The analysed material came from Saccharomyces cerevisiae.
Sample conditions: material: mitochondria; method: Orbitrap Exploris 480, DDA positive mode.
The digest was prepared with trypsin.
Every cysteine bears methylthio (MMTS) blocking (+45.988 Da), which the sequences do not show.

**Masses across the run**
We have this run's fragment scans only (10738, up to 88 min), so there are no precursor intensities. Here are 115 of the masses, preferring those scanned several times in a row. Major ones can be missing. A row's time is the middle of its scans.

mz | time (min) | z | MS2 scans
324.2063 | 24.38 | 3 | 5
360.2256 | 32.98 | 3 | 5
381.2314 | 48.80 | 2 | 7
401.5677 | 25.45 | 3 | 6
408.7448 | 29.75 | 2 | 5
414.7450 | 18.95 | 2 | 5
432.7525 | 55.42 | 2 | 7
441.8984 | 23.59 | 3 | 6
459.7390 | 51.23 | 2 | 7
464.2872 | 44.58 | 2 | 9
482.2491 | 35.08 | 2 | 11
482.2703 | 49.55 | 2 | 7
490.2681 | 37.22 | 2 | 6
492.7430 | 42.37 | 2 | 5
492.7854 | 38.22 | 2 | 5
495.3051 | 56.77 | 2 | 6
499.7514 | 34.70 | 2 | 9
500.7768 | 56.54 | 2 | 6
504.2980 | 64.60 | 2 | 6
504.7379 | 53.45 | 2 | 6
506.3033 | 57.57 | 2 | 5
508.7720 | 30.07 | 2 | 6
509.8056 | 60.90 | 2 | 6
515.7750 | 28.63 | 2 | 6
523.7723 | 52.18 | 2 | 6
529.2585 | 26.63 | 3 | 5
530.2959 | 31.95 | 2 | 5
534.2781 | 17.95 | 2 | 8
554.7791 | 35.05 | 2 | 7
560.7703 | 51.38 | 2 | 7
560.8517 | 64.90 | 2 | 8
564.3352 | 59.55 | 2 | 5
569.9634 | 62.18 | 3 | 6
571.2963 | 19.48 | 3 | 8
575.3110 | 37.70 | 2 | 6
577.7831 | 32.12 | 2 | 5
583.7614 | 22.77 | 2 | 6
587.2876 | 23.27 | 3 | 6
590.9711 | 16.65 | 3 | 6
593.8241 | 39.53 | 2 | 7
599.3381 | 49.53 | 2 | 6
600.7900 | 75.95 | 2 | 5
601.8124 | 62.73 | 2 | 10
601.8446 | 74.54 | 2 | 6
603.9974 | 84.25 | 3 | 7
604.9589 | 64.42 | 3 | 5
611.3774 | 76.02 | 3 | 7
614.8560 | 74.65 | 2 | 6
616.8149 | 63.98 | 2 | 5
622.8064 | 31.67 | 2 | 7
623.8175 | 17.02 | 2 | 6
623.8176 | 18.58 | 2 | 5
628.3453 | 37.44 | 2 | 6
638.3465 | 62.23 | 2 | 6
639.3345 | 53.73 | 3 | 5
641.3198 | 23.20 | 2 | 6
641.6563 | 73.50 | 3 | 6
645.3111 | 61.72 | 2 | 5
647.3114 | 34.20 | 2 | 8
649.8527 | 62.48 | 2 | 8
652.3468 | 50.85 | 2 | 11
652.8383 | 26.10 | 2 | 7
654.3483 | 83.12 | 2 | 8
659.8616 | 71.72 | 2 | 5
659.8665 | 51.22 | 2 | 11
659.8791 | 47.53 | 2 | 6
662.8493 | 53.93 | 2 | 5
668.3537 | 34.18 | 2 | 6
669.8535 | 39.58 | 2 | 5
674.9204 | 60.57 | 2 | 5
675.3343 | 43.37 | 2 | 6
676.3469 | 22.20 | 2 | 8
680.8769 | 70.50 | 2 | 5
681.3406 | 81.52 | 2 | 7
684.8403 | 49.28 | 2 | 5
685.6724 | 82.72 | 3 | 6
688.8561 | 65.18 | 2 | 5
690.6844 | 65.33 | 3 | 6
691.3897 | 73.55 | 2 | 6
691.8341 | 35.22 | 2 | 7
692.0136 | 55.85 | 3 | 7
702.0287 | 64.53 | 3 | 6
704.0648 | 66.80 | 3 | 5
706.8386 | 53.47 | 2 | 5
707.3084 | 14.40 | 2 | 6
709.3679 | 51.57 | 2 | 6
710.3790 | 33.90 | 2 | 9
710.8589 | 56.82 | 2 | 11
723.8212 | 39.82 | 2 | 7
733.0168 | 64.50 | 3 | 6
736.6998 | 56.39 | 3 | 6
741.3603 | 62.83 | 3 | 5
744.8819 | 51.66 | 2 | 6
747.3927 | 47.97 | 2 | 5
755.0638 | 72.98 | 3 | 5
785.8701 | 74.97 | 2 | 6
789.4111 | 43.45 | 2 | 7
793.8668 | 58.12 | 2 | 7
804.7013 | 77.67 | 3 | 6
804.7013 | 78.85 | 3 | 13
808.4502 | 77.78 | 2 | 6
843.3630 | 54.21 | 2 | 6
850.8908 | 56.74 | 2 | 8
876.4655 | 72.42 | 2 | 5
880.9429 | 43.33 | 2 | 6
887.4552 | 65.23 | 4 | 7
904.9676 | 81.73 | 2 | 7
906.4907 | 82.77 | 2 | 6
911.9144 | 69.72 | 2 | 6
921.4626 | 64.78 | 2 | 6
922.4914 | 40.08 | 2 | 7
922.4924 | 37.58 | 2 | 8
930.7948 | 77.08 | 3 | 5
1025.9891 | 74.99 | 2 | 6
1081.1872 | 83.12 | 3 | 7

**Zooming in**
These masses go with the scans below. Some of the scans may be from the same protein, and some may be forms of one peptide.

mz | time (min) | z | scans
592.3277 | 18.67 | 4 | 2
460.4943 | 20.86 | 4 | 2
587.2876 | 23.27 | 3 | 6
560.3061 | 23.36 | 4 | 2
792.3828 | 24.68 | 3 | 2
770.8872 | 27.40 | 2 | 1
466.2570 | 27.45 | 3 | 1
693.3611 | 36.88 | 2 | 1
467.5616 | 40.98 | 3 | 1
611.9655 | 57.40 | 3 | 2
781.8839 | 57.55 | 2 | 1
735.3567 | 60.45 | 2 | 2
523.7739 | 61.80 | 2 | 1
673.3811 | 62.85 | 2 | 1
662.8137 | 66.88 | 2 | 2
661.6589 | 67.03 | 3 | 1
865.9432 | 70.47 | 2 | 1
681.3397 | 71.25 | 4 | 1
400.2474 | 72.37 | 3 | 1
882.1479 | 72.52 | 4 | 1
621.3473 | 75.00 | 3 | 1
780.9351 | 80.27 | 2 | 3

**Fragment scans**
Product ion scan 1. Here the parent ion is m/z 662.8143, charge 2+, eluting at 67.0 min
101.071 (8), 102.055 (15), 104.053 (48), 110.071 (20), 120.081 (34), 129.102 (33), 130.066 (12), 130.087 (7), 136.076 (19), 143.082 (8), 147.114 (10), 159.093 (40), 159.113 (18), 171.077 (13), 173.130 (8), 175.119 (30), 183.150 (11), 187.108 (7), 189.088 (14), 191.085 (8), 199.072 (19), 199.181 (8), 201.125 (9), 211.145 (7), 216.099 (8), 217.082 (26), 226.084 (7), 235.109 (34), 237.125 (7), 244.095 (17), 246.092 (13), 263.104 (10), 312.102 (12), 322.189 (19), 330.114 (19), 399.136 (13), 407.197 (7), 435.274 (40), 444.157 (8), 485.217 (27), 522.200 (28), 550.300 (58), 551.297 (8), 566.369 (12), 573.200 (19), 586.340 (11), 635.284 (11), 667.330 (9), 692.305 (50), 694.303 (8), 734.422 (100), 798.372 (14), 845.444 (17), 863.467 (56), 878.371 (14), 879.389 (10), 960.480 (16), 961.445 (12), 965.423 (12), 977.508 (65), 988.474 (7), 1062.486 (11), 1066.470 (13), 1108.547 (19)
Proposed peptide: ESMNEALDIFR
How sure: 0.99
Protein: Arginine--tRNA ligase, mitochondrial (MSR1, P38714)
Peak assignments: y1 +R at 175.119, y2 +F at 322.189, y3 +I at 435.274, y4 +D at 550.300, y6 +AL at 734.422, y7 +E at 863.467, y8 +N at 977.508, y9 +M at 1108.547, b2 +ES at 217.082, y8-NH3 at 960.480, b2-H2O at 199.072, b3-H2O at 330.114, b4-H2O at 444.157, b5-H2O at 573.200, a1 at 102.055, a2 at 189.088, internal-NE-CO at 216.099, internal-NE-H2O at 226.084, internal-NE at 244.095, internal-MN at 246.092, M immonium at 104.053, F immonium at 120.081

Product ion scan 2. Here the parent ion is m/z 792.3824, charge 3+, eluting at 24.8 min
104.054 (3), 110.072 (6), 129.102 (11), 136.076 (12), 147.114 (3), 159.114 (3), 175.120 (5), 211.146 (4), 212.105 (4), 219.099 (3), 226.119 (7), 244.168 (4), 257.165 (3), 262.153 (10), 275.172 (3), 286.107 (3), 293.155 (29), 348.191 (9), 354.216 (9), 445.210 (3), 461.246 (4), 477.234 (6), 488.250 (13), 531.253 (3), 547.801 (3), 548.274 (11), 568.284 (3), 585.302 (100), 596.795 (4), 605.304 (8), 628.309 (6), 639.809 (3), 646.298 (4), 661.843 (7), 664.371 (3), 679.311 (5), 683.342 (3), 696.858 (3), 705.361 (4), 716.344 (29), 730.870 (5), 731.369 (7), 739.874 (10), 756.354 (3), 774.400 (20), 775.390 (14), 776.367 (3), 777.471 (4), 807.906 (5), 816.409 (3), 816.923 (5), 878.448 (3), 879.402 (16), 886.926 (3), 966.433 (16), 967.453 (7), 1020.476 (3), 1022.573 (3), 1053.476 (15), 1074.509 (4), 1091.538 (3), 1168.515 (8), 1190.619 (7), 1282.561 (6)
Proposed peptide: IPQKPGGVSGTANDSSYMPPESR
How sure: 0.99
Protein: Mitochondrial inner membrane protein SHH4 (SHH4, Q06236)
Peak assignments: y1 +R at 175.120, y2 +S at 262.153, y4 +PE at 488.250, y5 +P at 585.302, y5 2+ at 293.155, y6 +M at 716.344, y7 +Y at 879.402, y8 +S at 966.433, y9 +S at 1053.476, y10 +D at 1168.515, y11 +N at 1282.561, b2 +IP at 211.146, b8 at 777.471, b11 +SGT at 1022.573, b14 2+ +AND at 661.843, b15 2+ +S at 705.361, y5-NH3 at 568.284, y21-NH3 2+ at 1074.509, b13-NH3 at 1190.619, b15-NH3 2+ at 696.858, b16-H2O 2+ at 739.874, b18-H2O 2+ at 886.926, internal-PGG at 212.105, internal-PQ at 226.119, internal-QK at 257.165, internal-PQK at 354.216, M immonium at 104.054, Y immonium at 136.076

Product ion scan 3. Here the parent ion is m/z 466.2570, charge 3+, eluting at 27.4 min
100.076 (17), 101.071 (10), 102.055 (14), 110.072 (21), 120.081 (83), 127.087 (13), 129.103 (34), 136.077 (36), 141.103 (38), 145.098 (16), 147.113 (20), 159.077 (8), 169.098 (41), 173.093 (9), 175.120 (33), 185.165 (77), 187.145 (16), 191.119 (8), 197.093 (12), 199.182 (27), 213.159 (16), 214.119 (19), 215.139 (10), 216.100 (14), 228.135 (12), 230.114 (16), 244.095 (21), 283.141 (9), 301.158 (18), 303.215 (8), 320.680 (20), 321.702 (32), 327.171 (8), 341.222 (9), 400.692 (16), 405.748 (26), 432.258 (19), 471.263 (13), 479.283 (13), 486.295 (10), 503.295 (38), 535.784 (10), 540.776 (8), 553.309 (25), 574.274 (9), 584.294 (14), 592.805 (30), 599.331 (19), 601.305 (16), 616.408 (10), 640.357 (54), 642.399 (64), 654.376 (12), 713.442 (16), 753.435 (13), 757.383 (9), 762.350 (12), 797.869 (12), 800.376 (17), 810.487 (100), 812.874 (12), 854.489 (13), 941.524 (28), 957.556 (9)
Proposed peptide: LVNESTIHASLGR
How sure: 0.99
Protein: Membrane-anchored lipid-binding protein LAM4 (LAM4, P38800)
Peak assignments: y1 +R at 175.120, y4 +SLG at 432.258, y5 +A at 503.295, y6 +H at 640.357, y6 2+ at 320.680, y7 +I at 753.435, y8 +T at 854.489, y9 +S at 941.524, y9 2+ at 471.263, y10 2+ +E at 535.784, y11 2+ +N at 592.805, b2 +LV at 213.159, y11-NH3 2+ at 584.294, a2 at 185.165, E immonium at 102.055, H immonium at 110.072

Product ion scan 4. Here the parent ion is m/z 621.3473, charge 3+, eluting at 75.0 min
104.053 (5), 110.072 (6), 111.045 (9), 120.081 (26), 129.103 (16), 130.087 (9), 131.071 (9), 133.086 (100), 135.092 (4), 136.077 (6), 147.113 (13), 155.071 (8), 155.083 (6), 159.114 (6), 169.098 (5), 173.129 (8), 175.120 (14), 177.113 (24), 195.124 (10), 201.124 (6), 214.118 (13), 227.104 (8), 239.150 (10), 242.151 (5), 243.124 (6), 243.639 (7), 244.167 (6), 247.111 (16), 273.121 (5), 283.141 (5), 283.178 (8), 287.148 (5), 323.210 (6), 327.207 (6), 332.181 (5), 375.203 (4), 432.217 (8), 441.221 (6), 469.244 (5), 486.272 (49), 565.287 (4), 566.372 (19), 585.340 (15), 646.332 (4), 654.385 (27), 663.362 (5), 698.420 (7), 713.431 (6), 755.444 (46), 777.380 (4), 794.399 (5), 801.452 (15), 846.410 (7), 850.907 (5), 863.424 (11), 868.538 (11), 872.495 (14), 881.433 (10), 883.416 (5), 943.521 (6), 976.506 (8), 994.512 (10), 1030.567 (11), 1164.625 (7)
Proposed peptide: QVLHNAMSLLGLVPVDR
How sure: 0.99
Protein: Arginine--tRNA ligase, mitochondrial (MSR1, P38714)
Peak assignments: y1 +R at 175.120, y4 +PVD at 486.272, y4 2+ at 243.639, y5 +V at 585.340, y6 +L at 698.420, y7 +G at 755.444, y8 +L at 868.538, b6 at 663.362, b6 2+ at 332.181, b7 +M at 794.399, b8 +S at 881.433, b8 2+ at 441.221, b9 +L at 994.512, b11 +LG at 1164.625, y2-NH3 at 273.121, y4-NH3 at 469.244, b3-H2O at 323.210, b6-NH3 at 646.332, b7-NH3 at 777.380, b8-H2O at 863.424, b8-H2O 2+ at 432.217, b9-H2O at 976.506, M immonium at 104.053, H immonium at 110.072

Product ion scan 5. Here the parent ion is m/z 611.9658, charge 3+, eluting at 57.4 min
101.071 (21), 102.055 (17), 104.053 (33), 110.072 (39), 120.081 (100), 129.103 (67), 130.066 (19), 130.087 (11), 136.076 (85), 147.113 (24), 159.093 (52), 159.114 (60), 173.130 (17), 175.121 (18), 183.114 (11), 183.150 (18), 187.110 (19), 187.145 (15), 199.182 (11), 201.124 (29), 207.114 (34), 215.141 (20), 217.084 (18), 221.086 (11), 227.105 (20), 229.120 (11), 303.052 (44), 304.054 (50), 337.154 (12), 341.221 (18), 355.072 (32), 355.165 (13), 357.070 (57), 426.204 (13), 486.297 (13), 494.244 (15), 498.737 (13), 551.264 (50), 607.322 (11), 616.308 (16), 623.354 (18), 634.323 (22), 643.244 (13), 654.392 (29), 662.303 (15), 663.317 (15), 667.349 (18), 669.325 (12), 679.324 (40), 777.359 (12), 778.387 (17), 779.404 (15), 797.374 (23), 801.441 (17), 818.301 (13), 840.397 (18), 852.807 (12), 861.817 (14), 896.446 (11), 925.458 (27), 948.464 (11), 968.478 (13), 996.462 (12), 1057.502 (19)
Proposed peptide: DLQHINFGMVQGMSTR
How sure: 0.99
Protein: Arginine--tRNA ligase, mitochondrial (MSR1, P38714)
Peak assignments: y1 +R at 175.121, y5 at 551.264, y6 +Q at 679.324, y7 +V at 778.387, b2 +DL at 229.120, b4 +QH at 494.244, b5 +I at 607.322, b8 +NFG at 925.458, y6-NH3 at 662.303, b7-NH3 2+ at 426.204, a2 at 201.124, Q immonium at 101.071, M immonium at 104.053, H immonium at 110.072, F immonium at 120.081

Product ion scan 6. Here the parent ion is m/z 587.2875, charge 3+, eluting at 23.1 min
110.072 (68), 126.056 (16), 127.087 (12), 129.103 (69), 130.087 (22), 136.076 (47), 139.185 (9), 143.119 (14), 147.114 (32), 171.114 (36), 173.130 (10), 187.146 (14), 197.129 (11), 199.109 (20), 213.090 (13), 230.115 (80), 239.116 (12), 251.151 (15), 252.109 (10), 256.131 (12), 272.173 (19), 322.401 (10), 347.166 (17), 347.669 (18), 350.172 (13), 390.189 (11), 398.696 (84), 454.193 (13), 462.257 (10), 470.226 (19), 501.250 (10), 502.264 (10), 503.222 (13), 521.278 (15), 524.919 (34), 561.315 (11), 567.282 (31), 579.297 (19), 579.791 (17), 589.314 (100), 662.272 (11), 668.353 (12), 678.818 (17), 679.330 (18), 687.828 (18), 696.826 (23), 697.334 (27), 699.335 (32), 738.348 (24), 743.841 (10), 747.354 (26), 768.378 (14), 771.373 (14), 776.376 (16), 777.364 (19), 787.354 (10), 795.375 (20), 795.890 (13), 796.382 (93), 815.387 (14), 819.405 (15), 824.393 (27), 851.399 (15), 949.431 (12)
Proposed peptide: LGPTLEDHTPPEDKPN
How sure: 0.65
Protein: Cytochrome b-c1 complex subunit 10, mitochondrial (QCR10, P37299), if the peptide is right
Peak assignments: y2 +PN at 230.115, y6 at 699.335, y6 2+ at 350.172, y7 +P at 796.382, y7 2+ at 398.696, y14 2+ at 795.375, b2 +LG at 171.114, b11 2+ at 579.791, y2-NH3 at 213.090, y7-NH3 2+ at 390.189, y13-NH3 2+ at 738.348, y15-NH3 2+ at 815.387, a2 at 143.119, internal-GPT at 256.131, internal-PEDK at 470.226, internal-PPEDK at 567.282, H immonium at 110.072

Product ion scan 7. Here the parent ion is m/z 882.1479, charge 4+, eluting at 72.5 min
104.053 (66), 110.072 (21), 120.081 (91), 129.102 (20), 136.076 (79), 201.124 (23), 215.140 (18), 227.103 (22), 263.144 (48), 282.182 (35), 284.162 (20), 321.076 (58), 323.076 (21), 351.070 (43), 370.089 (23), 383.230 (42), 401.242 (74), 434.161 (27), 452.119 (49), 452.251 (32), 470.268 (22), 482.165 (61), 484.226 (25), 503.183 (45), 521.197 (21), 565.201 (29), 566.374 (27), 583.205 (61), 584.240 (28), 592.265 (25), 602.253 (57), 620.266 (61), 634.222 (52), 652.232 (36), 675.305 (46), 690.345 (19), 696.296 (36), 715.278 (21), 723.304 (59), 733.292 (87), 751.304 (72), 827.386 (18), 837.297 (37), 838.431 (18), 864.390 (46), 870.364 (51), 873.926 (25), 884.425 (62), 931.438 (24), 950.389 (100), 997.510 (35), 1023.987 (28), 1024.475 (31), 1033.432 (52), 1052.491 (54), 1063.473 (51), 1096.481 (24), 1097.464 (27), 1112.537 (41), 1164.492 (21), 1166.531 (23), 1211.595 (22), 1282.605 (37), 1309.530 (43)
Proposed peptide: DEHPGGDEIIMDLGGQDATESFVDIGHSDEALR
How sure: 0.90
Protein: Cytochrome b5 (CYB5, P40312)
Peak assignments: y6 at 690.345, y7 +H at 827.386, y8 +G at 884.425, y9 +I at 997.510, y10 +D at 1112.537, y11 +V at 1211.595, y16 2+ at 873.926, y17 2+ +D at 931.438, y19 2+ +GQ at 1023.987, y20 2+ +G at 1052.491, y22 2+ +DL at 1166.531, b8 at 837.297, b9 +I at 950.389, b10 +I at 1063.473, b12 +MD at 1309.530, y4-H2O at 470.268, M immonium at 104.053, H immonium at 110.072, F immonium at 120.081

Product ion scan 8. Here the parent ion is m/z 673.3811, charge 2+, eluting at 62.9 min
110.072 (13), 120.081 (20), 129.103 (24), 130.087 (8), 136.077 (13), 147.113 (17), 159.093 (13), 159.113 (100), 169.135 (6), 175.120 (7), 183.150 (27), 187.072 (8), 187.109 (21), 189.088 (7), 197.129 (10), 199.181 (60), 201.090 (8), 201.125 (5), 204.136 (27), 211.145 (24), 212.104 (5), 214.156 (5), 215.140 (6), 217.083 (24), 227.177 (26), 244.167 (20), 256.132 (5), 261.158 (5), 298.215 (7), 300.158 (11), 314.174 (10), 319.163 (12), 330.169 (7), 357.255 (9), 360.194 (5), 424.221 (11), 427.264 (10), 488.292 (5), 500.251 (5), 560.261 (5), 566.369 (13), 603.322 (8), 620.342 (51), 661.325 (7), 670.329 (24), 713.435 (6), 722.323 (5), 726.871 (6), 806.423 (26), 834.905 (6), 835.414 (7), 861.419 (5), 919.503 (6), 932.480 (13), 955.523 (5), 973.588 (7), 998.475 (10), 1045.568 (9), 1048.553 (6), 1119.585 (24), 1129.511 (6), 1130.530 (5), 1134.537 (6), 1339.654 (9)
Proposed peptide: IIAEIWPVYNK
How sure: 0.99
Protein: Peroxisomal long-chain fatty acid import protein 2 (PXA1, P41909)
Peak assignments: y1 +K at 147.113, y2 +N at 261.158, y3 +Y at 424.221, y5 +PV at 620.342, y6 +W at 806.423, y7 +I at 919.503, y8 +E at 1048.553, y9 +A at 1119.585, b2 +II at 227.177, b3 +A at 298.215, y1-H2O at 129.103, y1-NH3 at 130.087, y5-NH3 at 603.322, a2 at 199.181, internal-IAE at 314.174, internal-PVY at 360.194, internal-AEIW at 500.251, Y immonium at 136.077, W immonium at 159.093

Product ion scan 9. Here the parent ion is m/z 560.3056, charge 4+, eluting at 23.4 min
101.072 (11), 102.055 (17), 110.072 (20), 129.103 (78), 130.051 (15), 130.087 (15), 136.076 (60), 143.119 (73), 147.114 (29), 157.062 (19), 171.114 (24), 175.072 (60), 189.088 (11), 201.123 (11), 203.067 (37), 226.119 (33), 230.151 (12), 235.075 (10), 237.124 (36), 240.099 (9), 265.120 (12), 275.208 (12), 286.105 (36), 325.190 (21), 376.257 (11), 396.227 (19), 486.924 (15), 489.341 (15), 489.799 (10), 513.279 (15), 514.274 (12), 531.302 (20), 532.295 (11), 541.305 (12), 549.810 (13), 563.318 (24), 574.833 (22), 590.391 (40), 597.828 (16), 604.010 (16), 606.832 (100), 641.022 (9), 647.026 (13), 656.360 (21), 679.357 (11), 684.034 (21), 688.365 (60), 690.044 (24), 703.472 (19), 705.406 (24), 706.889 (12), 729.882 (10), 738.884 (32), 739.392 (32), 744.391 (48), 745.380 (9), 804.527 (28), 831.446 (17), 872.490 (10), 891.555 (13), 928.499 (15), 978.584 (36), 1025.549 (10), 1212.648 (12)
Proposed peptide: AVEEANSKPVEVIKPNGLSEK
How sure: 0.90
Protein: Endoplasmic reticulum transmembrane helix translocase (SPF1, P39986)
Peak assignments: y1 +K at 147.114, y7 at 744.391, y8 +K at 872.490, y13 2+ at 705.406, y17 3+ at 604.010, y18 3+ +E at 647.026, y19 3+ +E at 690.044, b2 +AV at 171.114, b15 3+ at 531.302, y1-H2O at 129.103, y1-NH3 at 130.087, y19-H2O 2+ at 1025.549, a2 at 143.119, E immonium at 102.055

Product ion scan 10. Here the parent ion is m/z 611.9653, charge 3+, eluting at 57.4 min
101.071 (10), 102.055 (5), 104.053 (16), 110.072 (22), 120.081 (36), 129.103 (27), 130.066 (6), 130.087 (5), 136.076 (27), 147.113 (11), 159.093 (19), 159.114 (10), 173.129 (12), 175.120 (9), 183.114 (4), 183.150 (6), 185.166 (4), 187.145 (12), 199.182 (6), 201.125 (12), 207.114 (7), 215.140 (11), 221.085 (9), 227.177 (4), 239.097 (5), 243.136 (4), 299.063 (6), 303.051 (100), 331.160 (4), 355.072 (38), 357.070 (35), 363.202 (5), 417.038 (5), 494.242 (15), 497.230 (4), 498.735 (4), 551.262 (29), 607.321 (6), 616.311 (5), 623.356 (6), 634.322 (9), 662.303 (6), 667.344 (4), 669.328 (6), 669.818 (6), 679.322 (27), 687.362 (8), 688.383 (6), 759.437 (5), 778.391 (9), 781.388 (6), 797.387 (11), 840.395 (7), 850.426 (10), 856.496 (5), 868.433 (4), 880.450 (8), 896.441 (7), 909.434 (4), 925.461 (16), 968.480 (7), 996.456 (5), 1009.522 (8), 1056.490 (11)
Same precursor as scan 5 and at about the same time. Recurring here: that scan's b4, b5, b8, y1, y5, y6 and y7.
Proposed peptide: DLQHINFGMVQGMSTR
How sure: 0.99
Protein: Arginine--tRNA ligase, mitochondrial (MSR1, P38714)
Peak assignments: y1 +R at 175.120, y3 +ST at 363.202, y5 +GM at 551.262, y6 +Q at 679.322, y7 +V at 778.391, y8 +M at 909.434, b4 at 494.242, b5 +I at 607.321, b7 +NF at 868.433, b8 +G at 925.461, b9 +M at 1056.490, y6-NH3 at 662.303, y6-H2O 2+ at 331.160, b7-H2O at 850.426, a2 at 201.125, Q immonium at 101.071, M immonium at 104.053, H immonium at 110.072, F immonium at 120.081

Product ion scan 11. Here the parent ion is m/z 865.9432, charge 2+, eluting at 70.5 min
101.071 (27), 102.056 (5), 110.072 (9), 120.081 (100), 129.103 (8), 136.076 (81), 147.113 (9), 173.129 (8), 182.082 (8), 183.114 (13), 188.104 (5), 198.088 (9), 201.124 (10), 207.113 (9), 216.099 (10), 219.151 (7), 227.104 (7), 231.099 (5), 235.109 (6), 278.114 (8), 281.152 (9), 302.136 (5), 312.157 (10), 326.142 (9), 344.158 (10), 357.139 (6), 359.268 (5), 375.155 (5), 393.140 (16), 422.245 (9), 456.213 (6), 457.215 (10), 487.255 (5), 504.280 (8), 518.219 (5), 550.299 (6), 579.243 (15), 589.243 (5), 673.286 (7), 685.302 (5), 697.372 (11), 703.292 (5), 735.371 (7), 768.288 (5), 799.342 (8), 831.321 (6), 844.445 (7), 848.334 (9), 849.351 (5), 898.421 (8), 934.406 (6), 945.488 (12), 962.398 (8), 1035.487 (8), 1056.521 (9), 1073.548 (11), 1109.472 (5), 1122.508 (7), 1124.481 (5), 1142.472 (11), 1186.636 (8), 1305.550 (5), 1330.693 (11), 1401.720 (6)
Proposed peptide: VTEAGSLQTFFQFQK
How sure: 0.99
Protein: Endoplasmic reticulum transmembrane helix translocase (SPF1, P39986)
Peak assignments: y1 +K at 147.113, y3 +FQ at 422.245, y4 +Q at 550.299, y5 +F at 697.372, y6 +F at 844.445, y7 +T at 945.488, y8 +Q at 1073.548, y9 +L at 1186.636, y11 +GS at 1330.693, y12 +A at 1401.720, b2 +VT at 201.124, y1-H2O at 129.103, y8-NH3 at 1056.521, b2-H2O at 183.114, b3-H2O at 312.157, a2 at 173.129, internal-AGS-H2O at 198.088, internal-AGS at 216.099, internal-TEA at 302.136, Q immonium at 101.071, E immonium at 102.056, F immonium at 120.081

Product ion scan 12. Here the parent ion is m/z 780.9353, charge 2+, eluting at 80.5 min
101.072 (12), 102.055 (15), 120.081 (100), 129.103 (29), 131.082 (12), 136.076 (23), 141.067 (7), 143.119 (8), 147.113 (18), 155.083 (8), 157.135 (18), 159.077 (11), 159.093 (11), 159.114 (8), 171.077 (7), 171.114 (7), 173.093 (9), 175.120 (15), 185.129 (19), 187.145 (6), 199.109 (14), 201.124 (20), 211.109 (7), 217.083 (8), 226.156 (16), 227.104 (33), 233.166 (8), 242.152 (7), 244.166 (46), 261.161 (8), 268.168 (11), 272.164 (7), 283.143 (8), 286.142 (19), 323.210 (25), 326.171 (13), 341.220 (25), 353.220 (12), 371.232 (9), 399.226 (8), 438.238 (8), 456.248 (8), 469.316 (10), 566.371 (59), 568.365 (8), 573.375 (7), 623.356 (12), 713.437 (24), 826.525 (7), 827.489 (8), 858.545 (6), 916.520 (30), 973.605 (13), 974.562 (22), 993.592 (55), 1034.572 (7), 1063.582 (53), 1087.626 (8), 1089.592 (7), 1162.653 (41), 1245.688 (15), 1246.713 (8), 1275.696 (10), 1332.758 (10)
Proposed peptide: EVGIVFGETLILDR
How sure: 0.90
Protein: Endoplasmic reticulum transmembrane helix translocase (SPF1, P39986)
Peak assignments: y1 +R at 175.120, y8 at 916.520, y9 +F at 1063.582, y10 +V at 1162.653, y12 +GI at 1332.758, b3 +EVG at 286.142, b4 +I at 399.226, b2-H2O at 211.109, a1 at 102.055, a2 at 201.124, a4 at 371.232, F immonium at 120.081

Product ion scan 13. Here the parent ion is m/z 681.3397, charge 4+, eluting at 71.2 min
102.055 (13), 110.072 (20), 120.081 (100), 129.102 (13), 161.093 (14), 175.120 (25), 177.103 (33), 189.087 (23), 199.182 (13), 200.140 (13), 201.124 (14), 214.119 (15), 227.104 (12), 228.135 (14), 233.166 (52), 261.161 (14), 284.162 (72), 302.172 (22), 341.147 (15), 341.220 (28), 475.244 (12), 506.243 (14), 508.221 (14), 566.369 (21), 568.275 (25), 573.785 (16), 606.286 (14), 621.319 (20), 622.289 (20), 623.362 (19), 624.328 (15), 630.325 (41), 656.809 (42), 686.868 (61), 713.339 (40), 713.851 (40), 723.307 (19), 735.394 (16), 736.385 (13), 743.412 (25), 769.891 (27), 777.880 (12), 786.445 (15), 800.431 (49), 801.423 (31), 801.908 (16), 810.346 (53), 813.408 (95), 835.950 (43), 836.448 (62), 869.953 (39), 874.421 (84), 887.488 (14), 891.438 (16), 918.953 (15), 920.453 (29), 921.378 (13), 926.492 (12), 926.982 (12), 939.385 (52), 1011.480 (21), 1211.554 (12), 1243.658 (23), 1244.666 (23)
Proposed peptide: ALHDISGIDHSLILNALESTNSMDR
How sure: 0.90
Protein: Arginine--tRNA ligase, mitochondrial (MSR1, P38714)
Peak assignments: y1 +R at 175.120, y4 +SMD at 508.221, y6 +TN at 723.307, y7 +S at 810.346, y8 +E at 939.385, b11 2+ at 573.785, b12 2+ +L at 630.325, b13 2+ +I at 686.868, b14 2+ +L at 743.412, b15 2+ +N at 800.431, b16 2+ +A at 835.950, y8-H2O at 921.378, b12-H2O 2+ at 621.319, internal-ILN at 341.220, E immonium at 102.055, H immonium at 110.072, b16 2+ isotope at 836.448

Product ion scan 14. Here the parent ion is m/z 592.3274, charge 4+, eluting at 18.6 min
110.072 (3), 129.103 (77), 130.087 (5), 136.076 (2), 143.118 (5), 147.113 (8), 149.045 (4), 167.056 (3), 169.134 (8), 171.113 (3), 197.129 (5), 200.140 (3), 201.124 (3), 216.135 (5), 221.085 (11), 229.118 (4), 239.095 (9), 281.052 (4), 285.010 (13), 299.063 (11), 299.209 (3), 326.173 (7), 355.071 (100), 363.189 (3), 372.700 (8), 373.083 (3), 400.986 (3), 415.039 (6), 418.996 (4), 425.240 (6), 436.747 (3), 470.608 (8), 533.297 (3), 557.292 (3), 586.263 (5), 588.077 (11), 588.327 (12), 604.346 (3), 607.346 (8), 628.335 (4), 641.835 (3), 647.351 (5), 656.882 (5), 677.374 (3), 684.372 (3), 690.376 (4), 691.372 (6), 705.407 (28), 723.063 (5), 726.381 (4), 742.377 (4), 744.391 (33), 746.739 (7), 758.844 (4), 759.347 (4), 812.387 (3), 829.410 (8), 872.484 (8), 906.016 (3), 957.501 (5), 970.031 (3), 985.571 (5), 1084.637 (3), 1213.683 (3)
Against scan 9, the neutral mass is about 128.09 Da heavier. Recurring here: that scan's y1, y7, y8 and y13 2+. Moved by the same mass: that scan's b2 to 299.209 (b3 here).
Proposed peptide: KAVEEANSKPVEVIKPNGLSEK
How sure: 0.99
Protein: Endoplasmic reticulum transmembrane helix translocase (SPF1, P39986)
Peak assignments: y1 +K at 147.113, y3 +SE at 363.189, y5 +GL at 533.297, y7 +PN at 744.391, y7 2+ at 372.700, y8 +K at 872.484, y8 2+ at 436.747, y9 +I at 985.571, y10 +V at 1084.637, y11 +E at 1213.683, y11 2+ at 607.346, y12 2+ +V at 656.882, y13 2+ +P at 705.407, y13 3+ at 470.608, y18 2+ at 970.031, y20 3+ +VE at 723.063, y21 3+ +A at 746.739, b2 +KA at 200.140, b3 +V at 299.209, b5 +EE at 557.292, b6 +A at 628.335, b7 +N at 742.377, b8 +S at 829.410, b9 +K at 957.501, b12 2+ +PVE at 641.835, b13 2+ +V at 691.372, y1-H2O at 129.103, y1-NH3 at 130.087, y7-H2O at 726.381, b8-NH3 at 812.387, prec-NH3 4+ at 588.077, internal-PVE at 326.173, internal-PVEV at 425.240, prec-NH3 4+ isotope at 588.327

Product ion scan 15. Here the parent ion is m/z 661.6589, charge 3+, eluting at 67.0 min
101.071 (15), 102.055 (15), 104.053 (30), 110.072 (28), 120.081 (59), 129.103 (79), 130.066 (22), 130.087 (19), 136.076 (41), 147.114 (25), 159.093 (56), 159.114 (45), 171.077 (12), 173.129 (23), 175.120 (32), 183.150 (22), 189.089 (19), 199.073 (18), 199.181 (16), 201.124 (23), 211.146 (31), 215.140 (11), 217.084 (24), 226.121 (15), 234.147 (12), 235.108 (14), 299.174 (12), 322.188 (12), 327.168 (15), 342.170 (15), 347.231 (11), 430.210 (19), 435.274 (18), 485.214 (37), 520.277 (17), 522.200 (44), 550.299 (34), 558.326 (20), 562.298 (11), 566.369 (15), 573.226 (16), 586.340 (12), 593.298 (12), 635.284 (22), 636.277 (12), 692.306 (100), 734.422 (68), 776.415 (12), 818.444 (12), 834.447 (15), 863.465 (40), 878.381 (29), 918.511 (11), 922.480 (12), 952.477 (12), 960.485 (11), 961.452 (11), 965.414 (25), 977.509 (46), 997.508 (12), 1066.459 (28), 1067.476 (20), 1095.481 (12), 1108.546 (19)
Relative to scan 1, the neutral mass is about 658.34 Da heavier. The peaks in common include that scan's y1, y2, y3, y4, y6, y7, y8 and y9.
Proposed peptide: ESQVSKESMNEALDIFR
How sure: 0.90
Protein: Arginine--tRNA ligase, mitochondrial (MSR1, P38714)
Peak assignments: y1 +R at 175.120, y2 +F at 322.188, y3 +I at 435.274, y4 +D at 550.299, y6 +AL at 734.422, y7 +E at 863.465, y8 +N at 977.509, y9 +M at 1108.546, b2 +ES at 217.084, y8-NH3 at 960.485, b2-H2O at 199.073, a1 at 102.055, a2 at 189.089, Q immonium at 101.071, M immonium at 104.053, F immonium at 120.081

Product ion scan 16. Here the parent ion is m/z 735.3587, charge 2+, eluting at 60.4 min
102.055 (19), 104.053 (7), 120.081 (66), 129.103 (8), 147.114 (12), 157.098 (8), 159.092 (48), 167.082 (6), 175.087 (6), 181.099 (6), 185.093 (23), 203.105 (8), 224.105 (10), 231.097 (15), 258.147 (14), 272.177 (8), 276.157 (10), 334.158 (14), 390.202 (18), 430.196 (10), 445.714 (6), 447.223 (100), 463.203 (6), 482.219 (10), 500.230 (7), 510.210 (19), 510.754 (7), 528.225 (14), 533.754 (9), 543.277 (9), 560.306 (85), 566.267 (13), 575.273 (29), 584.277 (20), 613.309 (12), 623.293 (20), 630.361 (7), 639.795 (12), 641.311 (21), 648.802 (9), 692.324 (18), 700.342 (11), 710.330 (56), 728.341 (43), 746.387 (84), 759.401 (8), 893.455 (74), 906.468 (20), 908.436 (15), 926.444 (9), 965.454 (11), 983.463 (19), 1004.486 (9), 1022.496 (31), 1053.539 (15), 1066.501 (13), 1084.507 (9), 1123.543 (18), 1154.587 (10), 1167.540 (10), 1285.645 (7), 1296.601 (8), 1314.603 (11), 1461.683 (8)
Proposed peptide: SPMTFFETTPVGR
How sure: 0.90
Protein: Bile pigment transporter 1 (BPT1, P14772)
Peak assignments: y6 at 630.361, y7 +E at 759.401, y8 +F at 906.468, y9 +F at 1053.539, y10 +T at 1154.587, y11 +M at 1285.645, b2 +SP at 185.093, b2-H2O at 167.082, a2 at 157.098, E immonium at 102.055, M immonium at 104.053, F immonium at 120.081

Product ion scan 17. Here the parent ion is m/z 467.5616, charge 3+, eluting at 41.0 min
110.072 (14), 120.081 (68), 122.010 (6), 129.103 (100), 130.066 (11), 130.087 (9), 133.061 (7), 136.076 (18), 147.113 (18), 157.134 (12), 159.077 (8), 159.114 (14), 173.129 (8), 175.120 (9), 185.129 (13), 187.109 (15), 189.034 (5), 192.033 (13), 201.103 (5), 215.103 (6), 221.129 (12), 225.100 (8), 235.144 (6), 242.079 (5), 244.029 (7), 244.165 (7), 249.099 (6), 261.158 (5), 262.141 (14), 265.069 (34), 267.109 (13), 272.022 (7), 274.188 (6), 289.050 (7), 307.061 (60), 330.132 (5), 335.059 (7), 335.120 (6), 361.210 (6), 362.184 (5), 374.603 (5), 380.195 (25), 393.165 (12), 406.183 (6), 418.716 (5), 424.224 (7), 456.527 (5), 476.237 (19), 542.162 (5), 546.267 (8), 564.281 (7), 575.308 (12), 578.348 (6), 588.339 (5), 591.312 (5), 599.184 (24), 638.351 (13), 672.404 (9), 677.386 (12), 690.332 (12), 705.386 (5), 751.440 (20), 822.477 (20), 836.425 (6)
Proposed peptide: EHLPSFDVDVDK
How sure: 0.99
Protein: Probable ferric reductase transmembrane component 8 (FRE8, Q12209)
Peak assignments: y1 +K at 147.113, y2 +D at 262.141, y3 +V at 361.210, y4 +D at 476.237, y5 +V at 575.308, y6 +D at 690.332, b2 +EH at 267.109, b3 +L at 380.195, b5 +PS at 564.281, y1-H2O at 129.103, y1-NH3 at 130.087, b2-H2O at 249.099, b3-H2O at 362.184, b5-H2O at 546.267, internal-DVD at 330.132, H immonium at 110.072, F immonium at 120.081

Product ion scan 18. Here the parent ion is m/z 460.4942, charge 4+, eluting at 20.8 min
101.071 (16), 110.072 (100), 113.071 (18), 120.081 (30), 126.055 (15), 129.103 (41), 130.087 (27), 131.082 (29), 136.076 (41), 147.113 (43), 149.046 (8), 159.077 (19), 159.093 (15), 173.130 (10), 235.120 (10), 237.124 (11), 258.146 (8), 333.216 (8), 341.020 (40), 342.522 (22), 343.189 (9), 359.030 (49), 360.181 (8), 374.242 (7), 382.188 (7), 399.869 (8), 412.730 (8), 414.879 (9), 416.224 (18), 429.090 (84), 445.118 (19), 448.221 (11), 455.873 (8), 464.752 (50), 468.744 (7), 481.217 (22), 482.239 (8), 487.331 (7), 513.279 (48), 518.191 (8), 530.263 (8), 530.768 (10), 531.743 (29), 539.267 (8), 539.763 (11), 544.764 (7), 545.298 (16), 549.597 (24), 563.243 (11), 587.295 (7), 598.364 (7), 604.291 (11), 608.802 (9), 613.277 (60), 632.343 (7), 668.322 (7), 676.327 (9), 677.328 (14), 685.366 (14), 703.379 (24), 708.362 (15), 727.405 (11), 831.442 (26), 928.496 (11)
Proposed peptide: HPFHLHGHNFQIVQK
How sure: 0.99
Protein: Iron transport multicopper oxidase FET5 (FET5, P43561)
Peak assignments: y1 +K at 147.113, y3 +VQ at 374.242, y4 +I at 487.331, b2 +HP at 235.120, b3 +F at 382.188, b5 +HL at 632.343, b8 2+ +HGH at 482.239, b9 2+ +N at 539.267, y1-H2O at 129.103, y1-NH3 at 130.087, y2-NH3 at 258.146, y5-NH3 at 598.364, b9-H2O 2+ at 530.263, b10-NH3 2+ at 604.291, b11-NH3 2+ at 668.322, Q immonium at 101.071, H immonium at 110.072, F immonium at 120.081, b9-H2O 2+ isotope at 530.768

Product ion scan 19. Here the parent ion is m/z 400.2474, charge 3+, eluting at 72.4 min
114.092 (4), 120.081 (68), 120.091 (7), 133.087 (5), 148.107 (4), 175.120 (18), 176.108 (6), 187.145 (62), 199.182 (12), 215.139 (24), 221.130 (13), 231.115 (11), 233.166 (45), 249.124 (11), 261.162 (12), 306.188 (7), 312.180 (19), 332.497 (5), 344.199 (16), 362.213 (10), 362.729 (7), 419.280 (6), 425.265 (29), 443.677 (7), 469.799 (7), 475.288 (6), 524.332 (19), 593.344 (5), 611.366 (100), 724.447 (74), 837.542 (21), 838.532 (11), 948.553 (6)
Proposed peptide: IFTLLSVLHR
How sure: 0.99
Protein: Peroxisomal long-chain fatty acid import protein 2 (PXA1, P41909)
Peak assignments: y1 +R at 175.120, y2 +H at 312.180, y3 +L at 425.265, y4 +V at 524.332, y5 +S at 611.366, y5 2+ at 306.188, y6 +L at 724.447, y6 2+ at 362.729, y7 +L at 837.542, y8 2+ +T at 469.799, b2 +IF at 261.162, b3 +T at 362.213, b4 +L at 475.288, y5-H2O at 593.344, b3-H2O at 344.199, a2 at 233.166, internal-TL-CO at 187.145, internal-TL at 215.139, internal-FT-CO at 221.130, internal-FT-H2O at 231.115, internal-FT at 249.124, F immonium at 120.081

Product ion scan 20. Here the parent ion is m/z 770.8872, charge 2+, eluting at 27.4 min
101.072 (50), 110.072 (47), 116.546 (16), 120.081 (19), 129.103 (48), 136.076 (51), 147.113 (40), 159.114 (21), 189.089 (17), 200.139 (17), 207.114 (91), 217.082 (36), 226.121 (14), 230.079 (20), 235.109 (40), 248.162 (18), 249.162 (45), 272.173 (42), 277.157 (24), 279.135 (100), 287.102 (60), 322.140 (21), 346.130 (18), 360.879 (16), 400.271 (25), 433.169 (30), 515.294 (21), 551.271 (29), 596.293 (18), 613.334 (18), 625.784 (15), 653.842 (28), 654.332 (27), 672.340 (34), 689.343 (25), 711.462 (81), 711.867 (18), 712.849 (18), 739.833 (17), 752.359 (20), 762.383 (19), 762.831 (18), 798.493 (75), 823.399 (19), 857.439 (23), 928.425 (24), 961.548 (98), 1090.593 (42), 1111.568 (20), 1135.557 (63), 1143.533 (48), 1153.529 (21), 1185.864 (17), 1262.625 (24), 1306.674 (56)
Proposed peptide: SFSEEYSPTIKPR
How sure: 0.99
Protein: Mitochondrial Rho GTPase 1 (GEM1, P39722)
Peak assignments: y2 +PR at 272.173, y3 +K at 400.271, y6 +PTI at 711.462, y7 +S at 798.493, y8 +Y at 961.548, y9 +E at 1090.593, y11 +SE at 1306.674, y11 2+ at 653.842, b2 +SF at 235.109, b3 +S at 322.140, b4-H2O at 433.169, a2 at 207.114, prec-NH3 2+ at 762.383, internal-SEE at 346.130, F immonium at 120.081, Y immonium at 136.076

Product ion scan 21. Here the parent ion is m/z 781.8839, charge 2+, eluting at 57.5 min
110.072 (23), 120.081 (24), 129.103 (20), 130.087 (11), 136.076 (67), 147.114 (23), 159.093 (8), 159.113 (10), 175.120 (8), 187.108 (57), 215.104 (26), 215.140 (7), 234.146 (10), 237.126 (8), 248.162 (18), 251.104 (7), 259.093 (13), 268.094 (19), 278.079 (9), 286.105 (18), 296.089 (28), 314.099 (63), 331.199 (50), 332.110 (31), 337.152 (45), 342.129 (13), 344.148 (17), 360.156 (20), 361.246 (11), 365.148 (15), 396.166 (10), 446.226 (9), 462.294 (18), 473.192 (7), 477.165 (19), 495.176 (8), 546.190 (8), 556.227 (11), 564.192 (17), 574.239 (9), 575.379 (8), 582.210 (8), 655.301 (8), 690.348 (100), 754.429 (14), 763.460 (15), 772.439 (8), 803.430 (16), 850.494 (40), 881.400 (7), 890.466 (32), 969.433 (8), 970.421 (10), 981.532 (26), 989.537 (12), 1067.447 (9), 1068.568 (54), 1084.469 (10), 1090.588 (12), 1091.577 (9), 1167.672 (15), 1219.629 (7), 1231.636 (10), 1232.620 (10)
Proposed peptide: DVEETVSIPFDPSK
How sure: 0.99
Protein: Endoplasmic reticulum transmembrane helix translocase (SPF1, P39986)
Peak assignments: y1 +K at 147.114, y2 +S at 234.146, y3 +P at 331.199, y4 +D at 446.226, y6 +PF at 690.348, y7 +I at 803.430, y8 +S at 890.466, y9 +V at 989.537, y10 +T at 1090.588, y11 +E at 1219.629, b2 +DV at 215.104, b3 +E at 344.148, b4 +E at 473.192, b5 +T at 574.239, y1-H2O at 129.103, y1-NH3 at 130.087, b5-H2O at 556.227, b6-H2O at 655.301, a2 at 187.108, internal-PFD at 360.156, F immonium at 120.081

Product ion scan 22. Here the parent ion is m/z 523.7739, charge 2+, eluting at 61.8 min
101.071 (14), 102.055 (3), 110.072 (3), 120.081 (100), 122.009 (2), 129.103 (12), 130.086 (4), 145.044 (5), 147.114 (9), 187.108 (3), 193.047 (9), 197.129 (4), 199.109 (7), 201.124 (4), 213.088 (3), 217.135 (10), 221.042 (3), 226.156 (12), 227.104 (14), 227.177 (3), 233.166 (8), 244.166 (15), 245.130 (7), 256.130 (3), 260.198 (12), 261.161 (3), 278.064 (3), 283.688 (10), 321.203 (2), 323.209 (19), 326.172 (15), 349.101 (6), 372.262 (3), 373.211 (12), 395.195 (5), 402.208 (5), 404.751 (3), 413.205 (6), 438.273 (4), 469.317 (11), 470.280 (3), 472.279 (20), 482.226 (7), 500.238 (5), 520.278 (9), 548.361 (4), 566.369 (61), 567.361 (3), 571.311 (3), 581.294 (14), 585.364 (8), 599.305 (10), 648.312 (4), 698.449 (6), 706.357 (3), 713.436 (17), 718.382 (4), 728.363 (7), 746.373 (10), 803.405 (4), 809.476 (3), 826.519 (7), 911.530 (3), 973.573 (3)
Proposed peptide: ACQLLPDLK
How sure: 0.99
Protein: Bile pigment transporter 1 (BPT1, P14772)
Peak assignments: y1 +K at 147.114, y2 +L at 260.198, y4 +PD at 472.279, y5 +L at 585.364, y6 +L at 698.449, b2 +AC at 221.042, b3 +Q at 349.101, y1-H2O at 129.103, y1-NH3 at 130.086, y7-NH3 at 809.476, y7-H2O 2+ at 404.751, a2 at 193.047, Q immonium at 101.071

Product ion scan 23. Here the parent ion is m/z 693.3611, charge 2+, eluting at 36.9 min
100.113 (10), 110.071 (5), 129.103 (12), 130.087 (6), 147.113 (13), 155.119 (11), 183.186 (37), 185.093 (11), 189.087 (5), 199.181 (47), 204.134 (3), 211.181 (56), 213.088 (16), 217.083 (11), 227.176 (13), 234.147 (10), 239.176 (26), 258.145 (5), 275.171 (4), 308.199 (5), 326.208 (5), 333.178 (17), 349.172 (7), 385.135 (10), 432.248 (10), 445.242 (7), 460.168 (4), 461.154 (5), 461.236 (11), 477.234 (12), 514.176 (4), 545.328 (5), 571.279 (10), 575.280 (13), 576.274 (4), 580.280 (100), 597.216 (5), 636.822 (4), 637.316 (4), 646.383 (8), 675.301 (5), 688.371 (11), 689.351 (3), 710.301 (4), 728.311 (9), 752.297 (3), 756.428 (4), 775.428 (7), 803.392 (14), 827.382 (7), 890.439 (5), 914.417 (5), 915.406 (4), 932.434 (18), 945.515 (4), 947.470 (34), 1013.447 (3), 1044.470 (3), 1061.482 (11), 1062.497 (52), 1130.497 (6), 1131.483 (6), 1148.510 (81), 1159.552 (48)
Proposed peptide: ILPDGDETLVGEK
How sure: 0.99
Protein: Bile pigment transporter 1 (BPT1, P14772)
Peak assignments: y1 +K at 147.113, y3 +GE at 333.178, y4 +V at 432.248, y5 +L at 545.328, y6 +T at 646.383, y7 +E at 775.428, y8 +D at 890.439, y9 +G at 947.470, y10 +D at 1062.497, y11 +P at 1159.552, y11 2+ at 580.280, y12 2+ +L at 636.822, b2 +IL at 227.176, y1-H2O at 129.103, y1-NH3 at 130.087, y2-H2O at 258.145, y11-H2O 2+ at 571.279, a2 at 199.181, internal-PD-CO at 185.093, internal-PD at 213.088, internal-PDGD at 385.135, internal-PDGDE at 514.176

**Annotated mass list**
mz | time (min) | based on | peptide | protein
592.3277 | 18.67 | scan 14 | KAVEEANSKPVEVIKPNGLSEK | SPF1
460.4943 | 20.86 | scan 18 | HPFHLHGHNFQIVQK | FET5
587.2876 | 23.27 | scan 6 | LGPTLEDHTPPEDKPN (uncertain) | QCR10, if the peptide is right
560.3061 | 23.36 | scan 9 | AVEEANSKPVEVIKPNGLSEK | SPF1
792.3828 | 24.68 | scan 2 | IPQKPGGVSGTANDSSYMPPESR | SHH4
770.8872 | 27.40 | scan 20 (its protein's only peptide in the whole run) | SFSEEYSPTIKPR | GEM1 (rests on one peptide)
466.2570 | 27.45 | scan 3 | LVNESTIHASLGR | LAM4
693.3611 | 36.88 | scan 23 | ILPDGDETLVGEK | BPT1
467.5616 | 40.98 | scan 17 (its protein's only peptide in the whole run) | EHLPSFDVDVDK | FRE8 (rests on one peptide)
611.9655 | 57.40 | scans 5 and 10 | DLQHINFGMVQGMSTR | MSR1
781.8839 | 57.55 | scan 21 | DVEETVSIPFDPSK | SPF1
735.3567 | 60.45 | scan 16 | SPMTFFETTPVGR | BPT1
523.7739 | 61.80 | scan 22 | ACQLLPDLK | BPT1
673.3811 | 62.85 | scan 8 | IIAEIWPVYNK | PXA1
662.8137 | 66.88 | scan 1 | ESMNEALDIFR | MSR1
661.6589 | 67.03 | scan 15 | ESQVSKESMNEALDIFR | MSR1
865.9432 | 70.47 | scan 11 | VTEAGSLQTFFQFQK | SPF1
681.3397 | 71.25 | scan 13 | ALHDISGIDHSLILNALESTNSMDR | MSR1
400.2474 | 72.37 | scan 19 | IFTLLSVLHR | PXA1
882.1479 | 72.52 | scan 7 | DEHPGGDEIIMDLGGQDATESFVDIGHSDEALR | CYB5
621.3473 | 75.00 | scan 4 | QVLHNAMSLLGLVPVDR | MSR1
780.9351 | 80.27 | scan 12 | EVGIVFGETLILDR | SPF1

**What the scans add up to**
- Scans 1, 4, 5, 10, 13 and 15: 5 peptides of Arginine--tRNA ligase, mitochondrial (MSR1, P38714). These scans cover residues 80-104, 330-346, 432-447 and 626-642 of its 643 residues.
- Scans 8 and 19: 2 peptides of Peroxisomal long-chain fatty acid import protein 2 (PXA1, P41909). These scans cover residues 519-528 and 657-667 of its 870 residues.
- Scans 9, 11, 12, 14 and 21: 5 peptides of Endoplasmic reticulum transmembrane helix translocase (SPF1, P39986). These scans cover residues 118-132, 710-723, 736-749 and 908-929 of its 1215 residues.
- Scans 16, 22 and 23: 3 peptides of Bile pigment transporter 1 (BPT1, P14772). These scans cover residues 745-766 and 1065-1077 of its 1559 residues.